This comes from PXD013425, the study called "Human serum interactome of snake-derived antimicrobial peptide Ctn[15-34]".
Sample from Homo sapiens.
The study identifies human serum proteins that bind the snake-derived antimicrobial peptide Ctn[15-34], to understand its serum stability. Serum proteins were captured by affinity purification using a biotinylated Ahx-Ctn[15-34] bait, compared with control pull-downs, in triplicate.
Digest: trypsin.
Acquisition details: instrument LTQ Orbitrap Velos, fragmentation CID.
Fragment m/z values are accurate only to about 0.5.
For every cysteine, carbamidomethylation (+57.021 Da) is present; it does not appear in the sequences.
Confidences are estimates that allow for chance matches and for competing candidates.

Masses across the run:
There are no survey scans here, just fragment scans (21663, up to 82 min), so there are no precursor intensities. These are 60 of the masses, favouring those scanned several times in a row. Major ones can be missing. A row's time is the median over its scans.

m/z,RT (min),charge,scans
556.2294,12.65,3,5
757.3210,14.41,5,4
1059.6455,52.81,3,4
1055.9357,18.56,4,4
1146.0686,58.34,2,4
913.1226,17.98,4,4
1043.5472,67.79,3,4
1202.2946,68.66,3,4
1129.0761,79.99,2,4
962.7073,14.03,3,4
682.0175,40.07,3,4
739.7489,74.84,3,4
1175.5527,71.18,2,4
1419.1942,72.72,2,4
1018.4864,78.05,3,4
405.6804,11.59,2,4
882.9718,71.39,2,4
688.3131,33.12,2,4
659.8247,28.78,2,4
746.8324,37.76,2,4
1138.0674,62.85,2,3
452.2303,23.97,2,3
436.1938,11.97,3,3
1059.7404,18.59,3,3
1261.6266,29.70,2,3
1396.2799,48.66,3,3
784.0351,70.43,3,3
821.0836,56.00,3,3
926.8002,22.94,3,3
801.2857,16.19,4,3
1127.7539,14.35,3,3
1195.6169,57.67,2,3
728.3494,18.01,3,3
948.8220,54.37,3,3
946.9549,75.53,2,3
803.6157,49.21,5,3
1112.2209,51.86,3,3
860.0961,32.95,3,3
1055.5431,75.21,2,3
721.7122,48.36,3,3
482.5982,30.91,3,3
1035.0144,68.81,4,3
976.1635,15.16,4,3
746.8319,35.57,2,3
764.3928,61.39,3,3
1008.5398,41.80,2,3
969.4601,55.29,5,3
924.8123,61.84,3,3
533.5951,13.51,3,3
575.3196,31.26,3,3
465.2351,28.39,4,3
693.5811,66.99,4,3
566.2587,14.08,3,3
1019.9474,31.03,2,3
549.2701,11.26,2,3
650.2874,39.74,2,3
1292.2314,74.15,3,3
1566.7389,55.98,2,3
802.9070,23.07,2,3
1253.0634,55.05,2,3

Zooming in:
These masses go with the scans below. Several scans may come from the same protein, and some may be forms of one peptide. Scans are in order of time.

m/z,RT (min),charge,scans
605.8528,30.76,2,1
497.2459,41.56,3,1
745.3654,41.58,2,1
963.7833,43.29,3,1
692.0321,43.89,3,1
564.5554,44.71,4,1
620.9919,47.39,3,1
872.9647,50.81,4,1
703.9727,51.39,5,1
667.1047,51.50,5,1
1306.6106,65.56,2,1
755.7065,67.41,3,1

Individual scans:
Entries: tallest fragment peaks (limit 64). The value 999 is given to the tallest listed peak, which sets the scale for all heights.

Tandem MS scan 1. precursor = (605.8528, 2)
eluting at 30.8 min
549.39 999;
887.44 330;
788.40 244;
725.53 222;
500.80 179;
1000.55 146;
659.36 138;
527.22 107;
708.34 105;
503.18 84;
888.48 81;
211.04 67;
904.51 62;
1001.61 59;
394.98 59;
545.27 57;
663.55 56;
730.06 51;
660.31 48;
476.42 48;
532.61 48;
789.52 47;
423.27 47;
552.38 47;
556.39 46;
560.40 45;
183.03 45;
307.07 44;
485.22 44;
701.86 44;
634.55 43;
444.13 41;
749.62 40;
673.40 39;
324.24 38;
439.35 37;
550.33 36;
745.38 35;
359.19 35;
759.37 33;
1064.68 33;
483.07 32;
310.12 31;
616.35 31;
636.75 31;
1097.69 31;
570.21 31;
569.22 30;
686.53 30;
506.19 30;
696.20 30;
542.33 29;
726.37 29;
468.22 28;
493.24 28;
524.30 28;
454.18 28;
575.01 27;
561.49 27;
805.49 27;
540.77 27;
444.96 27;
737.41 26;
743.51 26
Ranking:
  LPIVERPVCK 0.70
  LPLVERPVCK 0.25
The I/L forms fit the peaks equally well.
Source protein: Prothrombin (F2, P00734)
Peak labels for the first candidate: 307.07 y2, 503.18 y4, 659.36 y5, 788.40 y6, 887.44 y7, 1000.55 y8, 500.80 y8^2, 549.39 y9^2, 211.04 b2, 324.24 b3, 423.27 b4, 552.38 b5, 708.34 b6, 805.49 b7, 904.51 b8, 1064.68 b9, 485.22 y4-18, 183.03 a2, 660.31 y5 13C, 789.52 y6 13C, 888.48 y7 13C, 1001.61 y8 13C

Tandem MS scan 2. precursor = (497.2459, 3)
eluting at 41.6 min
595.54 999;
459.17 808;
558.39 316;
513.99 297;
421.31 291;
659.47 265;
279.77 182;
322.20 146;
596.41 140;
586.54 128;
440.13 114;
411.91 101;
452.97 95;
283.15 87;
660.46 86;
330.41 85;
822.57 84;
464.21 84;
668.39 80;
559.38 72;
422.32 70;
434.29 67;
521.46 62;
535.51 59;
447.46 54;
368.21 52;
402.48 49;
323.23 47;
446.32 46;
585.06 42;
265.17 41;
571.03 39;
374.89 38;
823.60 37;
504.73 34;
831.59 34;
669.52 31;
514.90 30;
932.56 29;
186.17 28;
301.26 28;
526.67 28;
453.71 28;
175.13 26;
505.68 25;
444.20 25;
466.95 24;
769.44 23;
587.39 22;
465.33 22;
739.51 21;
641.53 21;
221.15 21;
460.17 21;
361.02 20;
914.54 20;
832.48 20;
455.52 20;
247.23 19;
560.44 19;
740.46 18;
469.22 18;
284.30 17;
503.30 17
Ranking:
  DGKYGFYTHVFR 0.99
Source protein: Prothrombin (F2, P00734)
Peak labels: 175.13 y1, 322.20 y2, 421.31 y3, 558.39 y4, 279.77 y4^2, 659.47 y5, 330.41 y5^2, 822.57 y6, 411.91 y6^2, 513.99 y8^2, 595.54 y9^2, 440.13 y10^3, 459.17 y11^3, 301.26 b3, 464.21 b4, 521.46 b5, 668.39 b6, 831.59 b7, 932.56 b8, 466.95 b8^2, 535.51 b9^2, 586.54 y9-18^2, 283.15 b3-18, 446.32 b4-18, 422.32 y3 13C, 465.33 b4 13C, 559.38 y4 13C, 660.46 y5 13C, 669.52 b6 13C, 823.60 y6 13C, 832.48 b7 13C

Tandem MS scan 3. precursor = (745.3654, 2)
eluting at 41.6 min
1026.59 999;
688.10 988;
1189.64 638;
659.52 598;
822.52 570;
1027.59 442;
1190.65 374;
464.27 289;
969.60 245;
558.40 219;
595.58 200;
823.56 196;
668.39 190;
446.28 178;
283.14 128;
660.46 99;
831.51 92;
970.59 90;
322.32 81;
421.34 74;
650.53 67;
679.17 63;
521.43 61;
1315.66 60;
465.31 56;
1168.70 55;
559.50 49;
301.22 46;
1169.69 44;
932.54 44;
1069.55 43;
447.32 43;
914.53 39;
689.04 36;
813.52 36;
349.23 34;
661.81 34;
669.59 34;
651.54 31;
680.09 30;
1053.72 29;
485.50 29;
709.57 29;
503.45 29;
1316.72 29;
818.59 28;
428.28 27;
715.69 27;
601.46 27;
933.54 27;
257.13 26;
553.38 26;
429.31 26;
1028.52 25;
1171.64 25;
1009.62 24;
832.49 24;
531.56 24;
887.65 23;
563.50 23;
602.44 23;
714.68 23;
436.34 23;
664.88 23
The same neutral mass as scan 2, at another charge and at about the same time. Recurring here: scan 2's b6, b7, b8, y2, y3, y4, y6 and y9^2.
Ranking:
  DGKYGFYTHVFR 0.99
Source protein: Prothrombin (F2, P00734)
Peak labels: 322.32 y2, 421.34 y3, 558.40 y4, 822.52 y6, 969.60 y7, 485.50 y7^2, 1026.59 y8, 1189.64 y9, 595.58 y9^2, 688.10 y11^2, 301.22 b3, 464.27 b4, 521.43 b5, 668.39 b6, 831.51 b7, 932.54 b8, 1069.55 b9, 1168.70 b10, 1315.66 b11, 1009.62 y8-17, 1171.64 y9-18, 283.14 b3-18, 446.28 b4-18, 503.45 b5-18, 813.52 b7-18, 914.53 b8-18, 436.34 a4, 659.52 y5 or y10^2, 465.31 b4 13C, 559.50 y4 13C, 823.56 y6 13C, 832.49 b7 13C, 933.54 b8 13C, 970.59 y7 13C, 1027.59 y8 13C, 1169.69 b10 13C, 1190.65 y9 13C, 1316.72 b11 13C

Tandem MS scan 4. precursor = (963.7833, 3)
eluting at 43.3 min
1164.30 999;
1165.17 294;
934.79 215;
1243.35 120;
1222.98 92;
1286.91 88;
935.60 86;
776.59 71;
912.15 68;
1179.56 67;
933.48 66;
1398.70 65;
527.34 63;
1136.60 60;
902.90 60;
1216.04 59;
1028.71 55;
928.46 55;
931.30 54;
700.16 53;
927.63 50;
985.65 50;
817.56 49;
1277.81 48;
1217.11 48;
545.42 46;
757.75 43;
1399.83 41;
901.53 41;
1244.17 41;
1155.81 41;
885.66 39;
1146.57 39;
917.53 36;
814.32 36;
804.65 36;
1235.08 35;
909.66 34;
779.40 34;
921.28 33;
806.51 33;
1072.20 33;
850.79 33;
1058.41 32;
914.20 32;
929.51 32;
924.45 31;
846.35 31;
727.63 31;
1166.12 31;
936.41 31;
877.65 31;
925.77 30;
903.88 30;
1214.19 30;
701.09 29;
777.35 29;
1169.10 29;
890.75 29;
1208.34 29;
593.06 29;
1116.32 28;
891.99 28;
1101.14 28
Ranking:
  TSESGTPSSSTPQEN[Deamidated]TISGYSLLTCKR 0.80
  TSESGTPSSSTPQ[Deamidated]ENTISGYSLLTCKR 0.10
Positional isomers that this scan does not fully resolve.
Source protein: Plasma kallikrein (KLKB1, P03952)
Peak labels for the first candidate: 1398.70 y12, 934.79 y16^2, 1072.20 y19^2, 1164.30 y21^2, 1243.35 y23^2, 1286.91 y24^2, 921.28 b10, 1399.83 y12 13C

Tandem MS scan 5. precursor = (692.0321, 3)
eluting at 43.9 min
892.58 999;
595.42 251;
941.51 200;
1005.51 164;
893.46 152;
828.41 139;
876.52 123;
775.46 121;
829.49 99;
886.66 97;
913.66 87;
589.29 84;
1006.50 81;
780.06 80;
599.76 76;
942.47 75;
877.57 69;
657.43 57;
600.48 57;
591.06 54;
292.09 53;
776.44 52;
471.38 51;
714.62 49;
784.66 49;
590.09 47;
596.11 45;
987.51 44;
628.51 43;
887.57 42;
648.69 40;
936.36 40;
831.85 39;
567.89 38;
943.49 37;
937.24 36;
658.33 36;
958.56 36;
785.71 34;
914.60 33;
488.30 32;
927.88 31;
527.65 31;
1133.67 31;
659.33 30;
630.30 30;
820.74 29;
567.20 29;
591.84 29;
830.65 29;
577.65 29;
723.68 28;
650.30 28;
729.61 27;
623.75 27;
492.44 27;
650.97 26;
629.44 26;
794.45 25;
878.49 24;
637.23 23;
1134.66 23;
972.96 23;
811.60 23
Ranking:
  GRVTGWGNLKETWTANVGK 0.99
Source protein: Prothrombin (F2, P00734)
Peak labels: 488.30 y5, 589.29 y6, 775.46 y7, 876.52 y8, 1005.51 y9, 1133.67 y10, 657.43 b6, 828.41 b8, 941.51 b9, 886.66 b16^2, 776.44 y7 13C, 877.57 y8 13C, 942.47 b9 13C, 1006.50 y9 13C, 1134.66 y10 13C

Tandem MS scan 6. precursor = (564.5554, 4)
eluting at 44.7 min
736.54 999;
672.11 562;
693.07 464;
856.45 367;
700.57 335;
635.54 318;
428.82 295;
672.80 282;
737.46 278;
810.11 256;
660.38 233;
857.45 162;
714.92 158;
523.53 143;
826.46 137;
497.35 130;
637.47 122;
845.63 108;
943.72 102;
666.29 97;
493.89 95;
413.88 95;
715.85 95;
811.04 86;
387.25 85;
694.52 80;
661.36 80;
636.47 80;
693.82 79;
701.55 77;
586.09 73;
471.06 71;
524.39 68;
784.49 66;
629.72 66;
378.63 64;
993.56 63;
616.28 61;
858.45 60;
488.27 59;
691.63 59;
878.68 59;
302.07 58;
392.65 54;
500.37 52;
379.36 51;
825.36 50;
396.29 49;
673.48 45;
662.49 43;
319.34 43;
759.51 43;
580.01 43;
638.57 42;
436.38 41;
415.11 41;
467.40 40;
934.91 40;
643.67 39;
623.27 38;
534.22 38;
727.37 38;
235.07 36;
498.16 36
Ranking:
  LKKPVAFSDYIHPVCLPDR 0.99
Source protein: Prothrombin (F2, P00734)
Peak labels: 387.25 y3, 500.37 y4, 660.38 y5, 759.51 y6, 856.45 y7, 428.82 y7^2, 993.56 y8, 497.35 y8^2, 635.54 y10^2, 693.07 y11^2, 736.54 y12^2, 810.11 y13^2, 845.63 y14^2, 943.72 y16^2, 672.11 y17^3, 714.92 y18^3, 467.40 b4, 637.47 b6, 784.49 b7, 493.89 b9^2, 700.57 b12^2, 878.68 b15^2, 694.52 b18^3, 638.57 b6 13C, 661.36 y5 13C, 857.45 y7 13C

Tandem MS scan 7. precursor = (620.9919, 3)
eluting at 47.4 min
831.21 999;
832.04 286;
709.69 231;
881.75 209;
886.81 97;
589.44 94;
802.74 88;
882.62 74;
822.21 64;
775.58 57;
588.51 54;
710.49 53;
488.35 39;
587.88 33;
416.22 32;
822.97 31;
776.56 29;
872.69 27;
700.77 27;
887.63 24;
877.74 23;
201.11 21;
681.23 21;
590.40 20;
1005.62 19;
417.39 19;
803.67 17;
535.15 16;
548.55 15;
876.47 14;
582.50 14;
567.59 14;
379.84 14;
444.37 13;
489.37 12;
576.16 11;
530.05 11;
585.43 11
Relative to scan 5, the neutral mass is about 213.12 Da lighter. The peaks in common include that scan's y5, y6, y7 and y9.
Ranking:
  VTGWGNLKETWTANVGK 0.99
Source protein: Prothrombin (F2, P00734)
Peak labels: 488.35 y5, 589.44 y6, 775.58 y7, 1005.62 y9, 681.23 y12^2, 709.69 y13^2, 802.74 y14^2, 831.21 y15^2, 881.75 y16^2, 201.11 b2, 822.21 y15-18^2, 872.69 y16-18^2, 489.37 y5 13C, 590.40 y6 13C, 776.56 y7 13C

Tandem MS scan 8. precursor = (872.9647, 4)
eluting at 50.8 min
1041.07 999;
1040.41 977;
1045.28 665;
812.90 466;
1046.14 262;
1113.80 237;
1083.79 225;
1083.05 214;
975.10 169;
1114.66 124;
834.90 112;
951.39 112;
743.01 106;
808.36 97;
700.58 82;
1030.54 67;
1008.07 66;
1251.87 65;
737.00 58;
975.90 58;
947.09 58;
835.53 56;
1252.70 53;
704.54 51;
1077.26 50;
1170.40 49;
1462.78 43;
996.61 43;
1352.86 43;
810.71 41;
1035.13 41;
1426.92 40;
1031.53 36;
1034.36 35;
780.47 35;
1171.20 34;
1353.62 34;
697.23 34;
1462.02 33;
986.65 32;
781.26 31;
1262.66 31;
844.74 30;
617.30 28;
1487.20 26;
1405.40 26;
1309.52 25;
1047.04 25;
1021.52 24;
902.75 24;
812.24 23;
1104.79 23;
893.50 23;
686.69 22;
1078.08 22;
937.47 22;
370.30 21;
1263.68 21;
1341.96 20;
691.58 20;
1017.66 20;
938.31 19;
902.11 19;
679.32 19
Ranking:
  LKKPVAFSDYIHPVCLPDRETAASLLQAGYK selected as M+1 0.90
Source protein: Prothrombin (F2, P00734)
Peak labels: 679.32 y6, 1021.52 y10, 704.54 y13^2, 810.71 y15^2, 947.09 y17^2, 996.61 y18^2, 1045.28 y19^2, 1113.80 y20^2, 743.01 y20^3, 1170.40 y21^2, 834.90 y22^3, 1352.86 y24^2, 951.39 y25^3, 1040.41 y28^3, 1083.05 y29^3, 370.30 b3, 986.65 b9, 1262.66 b11, 700.58 b12^2, 1041.07 b18^2, 1405.40 b25^2, 1263.68 b11 13C

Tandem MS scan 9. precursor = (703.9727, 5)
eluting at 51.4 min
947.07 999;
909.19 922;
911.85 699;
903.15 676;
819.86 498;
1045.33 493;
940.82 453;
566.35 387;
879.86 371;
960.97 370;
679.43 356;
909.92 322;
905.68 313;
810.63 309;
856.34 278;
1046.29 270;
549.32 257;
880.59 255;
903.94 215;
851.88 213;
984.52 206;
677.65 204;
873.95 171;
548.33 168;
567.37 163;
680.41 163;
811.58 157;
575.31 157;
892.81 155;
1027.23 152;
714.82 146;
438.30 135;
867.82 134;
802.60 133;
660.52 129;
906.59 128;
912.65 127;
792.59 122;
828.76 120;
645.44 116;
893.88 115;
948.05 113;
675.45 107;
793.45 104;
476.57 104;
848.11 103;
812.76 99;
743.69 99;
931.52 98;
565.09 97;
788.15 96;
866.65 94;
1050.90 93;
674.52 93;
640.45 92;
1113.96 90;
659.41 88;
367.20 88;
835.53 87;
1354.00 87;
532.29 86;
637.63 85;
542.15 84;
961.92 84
Ranking:
  LKKPVAFS[Formyl]DYIHPVCLPDRETAASLLQAGYK 0.55
  [Formyl]-LKKPVAFSDYIHPVCLPDRETAASLLQAGYK 0.15
Positional isomers that this scan does not fully resolve.
Source protein: Prothrombin (F2, P00734), if the peptide is right
Peak labels for the first candidate: 367.20 y3, 438.30 y4, 566.35 y5, 679.43 y6, 792.59 y7, 810.63 y15^2, 947.07 y17^2, 1045.33 y19^2, 1113.96 y20^2, 911.85 y24^3, 960.97 y25^3, 637.63 b6, 892.81 b15^2, 856.34 b22^3, 909.19 b24^3, 1027.23 b27^3, 1050.90 b28^3, 548.33 y5-18 or b5-18, 549.32 y5-17 or b5-17, 879.86 b23^3 or y8, 984.52 y26^3 or b26^3, 567.37 y5 13C, 680.41 y6 13C

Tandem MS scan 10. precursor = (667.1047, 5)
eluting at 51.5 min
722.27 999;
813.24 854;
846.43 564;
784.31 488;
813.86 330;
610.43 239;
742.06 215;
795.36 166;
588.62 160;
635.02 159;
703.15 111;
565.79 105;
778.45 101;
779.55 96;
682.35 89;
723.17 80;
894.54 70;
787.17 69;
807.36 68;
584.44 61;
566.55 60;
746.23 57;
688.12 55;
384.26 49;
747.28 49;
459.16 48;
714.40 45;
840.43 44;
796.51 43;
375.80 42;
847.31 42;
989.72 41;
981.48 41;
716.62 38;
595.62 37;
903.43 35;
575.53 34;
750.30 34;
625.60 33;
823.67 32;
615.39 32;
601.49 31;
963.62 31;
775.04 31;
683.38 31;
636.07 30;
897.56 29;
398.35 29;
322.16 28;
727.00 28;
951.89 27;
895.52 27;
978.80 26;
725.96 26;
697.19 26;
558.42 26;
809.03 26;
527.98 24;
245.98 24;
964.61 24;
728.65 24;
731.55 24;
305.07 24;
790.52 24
Ranking:
  WYQM[Oxidation]GIVSWGEGCDRDGKYGFYTHVFR selected as M+1 0.98
Source protein: Prothrombin (F2, P00734)
Peak labels: 558.42 y4, 823.67 y13^2, 989.72 y16^2, 703.15 y17^3, 722.27 y18^3, 784.31 y19^3, 813.24 y20^3, 846.43 y21^3, 682.35 b5, 795.36 b6, 894.54 b7, 981.48 b8, 778.45 b6-17 or y19-18^3, 683.38 b5 13C, 796.51 b6 13C, 895.52 b7 13C

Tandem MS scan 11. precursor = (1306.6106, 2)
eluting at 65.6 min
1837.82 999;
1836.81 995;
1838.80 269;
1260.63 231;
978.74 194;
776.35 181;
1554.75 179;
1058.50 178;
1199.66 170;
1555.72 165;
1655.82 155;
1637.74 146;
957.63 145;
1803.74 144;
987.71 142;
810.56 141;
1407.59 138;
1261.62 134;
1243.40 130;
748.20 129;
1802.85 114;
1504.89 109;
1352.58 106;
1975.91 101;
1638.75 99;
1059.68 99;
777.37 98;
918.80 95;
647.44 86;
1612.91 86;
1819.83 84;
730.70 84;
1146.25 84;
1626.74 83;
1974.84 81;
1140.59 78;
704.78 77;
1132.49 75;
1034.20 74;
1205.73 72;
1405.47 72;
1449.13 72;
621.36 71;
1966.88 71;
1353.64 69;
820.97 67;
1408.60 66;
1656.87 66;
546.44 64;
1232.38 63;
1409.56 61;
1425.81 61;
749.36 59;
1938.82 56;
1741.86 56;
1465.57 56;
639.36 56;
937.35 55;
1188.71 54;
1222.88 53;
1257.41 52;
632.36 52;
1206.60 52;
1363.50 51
Ranking:
  TICTYHPNCLFFTFYTNVWK 0.99
Source protein: Plasma kallikrein (KLKB1, P03952)
Peak labels: 546.44 y4, 647.44 y5, 810.56 y6, 957.63 y7, 1058.50 y8, 1205.73 y9, 1352.58 y10, 1836.81 y14, 1199.66 y18^2, 639.36 b5, 776.35 b6, 1260.63 b10, 1407.59 b11, 1554.75 b12, 1655.82 b13, 1802.85 b14, 1034.20 b16^2, 1140.59 b18^2, 1188.71 y9-17, 1819.83 y14-17, 978.74 y15-18^2, 621.36 b5-18, 1637.74 b13-18, 748.20 a6, 987.71 y15^2 or b8, 777.37 b6 13C, 1059.68 y8 13C, 1206.60 y9 13C, 1261.62 b10 13C, 1353.64 y10 13C, 1408.60 b11 13C, 1555.72 b12 13C, 1656.87 b13 13C, 1803.74 b14 13C, 1837.82 y14 13C

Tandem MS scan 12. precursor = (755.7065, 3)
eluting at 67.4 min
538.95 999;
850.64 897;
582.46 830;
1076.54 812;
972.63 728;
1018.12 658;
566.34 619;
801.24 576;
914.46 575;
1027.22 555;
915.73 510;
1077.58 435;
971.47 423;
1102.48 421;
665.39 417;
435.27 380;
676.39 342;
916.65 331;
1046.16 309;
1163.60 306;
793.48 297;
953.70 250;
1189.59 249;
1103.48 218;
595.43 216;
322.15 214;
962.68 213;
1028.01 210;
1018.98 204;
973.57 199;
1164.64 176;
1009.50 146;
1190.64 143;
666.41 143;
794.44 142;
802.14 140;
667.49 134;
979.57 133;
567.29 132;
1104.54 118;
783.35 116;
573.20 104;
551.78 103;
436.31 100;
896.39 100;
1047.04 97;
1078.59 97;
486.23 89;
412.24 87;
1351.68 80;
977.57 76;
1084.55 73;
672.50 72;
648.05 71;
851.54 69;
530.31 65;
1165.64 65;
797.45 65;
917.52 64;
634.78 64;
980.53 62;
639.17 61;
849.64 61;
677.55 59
Ranking:
  IVEGSDAEIGMSPWQVMLFR 0.99
Source protein: Prothrombin (F2, P00734)
Peak labels: 322.15 y2, 435.27 y3, 566.34 y4, 665.39 y5, 793.48 y6, 979.57 y7, 1076.54 y8, 538.95 y8^2, 1163.60 y9, 582.46 y9^2, 648.05 y10^2, 1351.68 y11, 676.39 y11^2, 797.45 y13^2, 962.68 y17^2, 1027.22 y18^2, 486.23 b5, 672.50 b7, 914.46 b9, 971.47 b10, 1102.48 b11, 551.78 b11^2, 1189.59 b12, 595.43 b12^2, 850.64 b16^2, 915.73 b17^2, 972.63 b18^2, 1046.16 b19^2, 953.70 y17-18^2, 783.35 b8-18, 896.39 b9-18, 1084.55 b11-18, 634.78 b13-18^2, 801.24 b15^2 or b8, 436.31 y3 13C, 567.29 y4 13C, 666.41 y5 13C, 794.44 y6 13C, 980.53 y7 13C, 1077.58 y8 13C, 1103.48 b11 13C, 1164.64 y9 13C, 1190.64 b12 13C

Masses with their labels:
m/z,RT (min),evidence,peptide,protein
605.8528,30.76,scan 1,LPIVERPVCK (I or L uncertain),F2
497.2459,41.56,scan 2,DGKYGFYTHVFR,F2
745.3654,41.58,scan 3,DGKYGFYTHVFR,F2
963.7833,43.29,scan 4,TSESGTPSSSTPQEN[Deamidated]TISGYSLLTCKR (site uncertain),KLKB1
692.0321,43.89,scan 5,GRVTGWGNLKETWTANVGK,F2
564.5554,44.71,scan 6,LKKPVAFSDYIHPVCLPDR,F2
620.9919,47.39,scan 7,VTGWGNLKETWTANVGK,F2
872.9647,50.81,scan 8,LKKPVAFSDYIHPVCLPDRETAASLLQAGYK selected as M+1,F2
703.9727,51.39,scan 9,LKKPVAFS[Formyl]DYIHPVCLPDRETAASLLQAGYK (uncertain),"F2, if the peptide is right"
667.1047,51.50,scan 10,WYQM[Oxidation]GIVSWGEGCDRDGKYGFYTHVFR selected as M+1,F2
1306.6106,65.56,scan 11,TICTYHPNCLFFTFYTNVWK,KLKB1
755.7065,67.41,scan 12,IVEGSDAEIGMSPWQVMLFR,F2

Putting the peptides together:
- Scans 1, 2, 3, 5, 6, 7, 8, 10 and 12: 8 peptides of Prothrombin (F2, P00734). These scans cover residues 364-383, 468-517, 528-537 and 582-608 of its 622 residues. Scan 9 may belong here too.
- Scans 4 and 11: 2 peptides of Plasma kallikrein (KLKB1, P03952). These scans cover residues 229-248 and 260-286 of its 638 residues.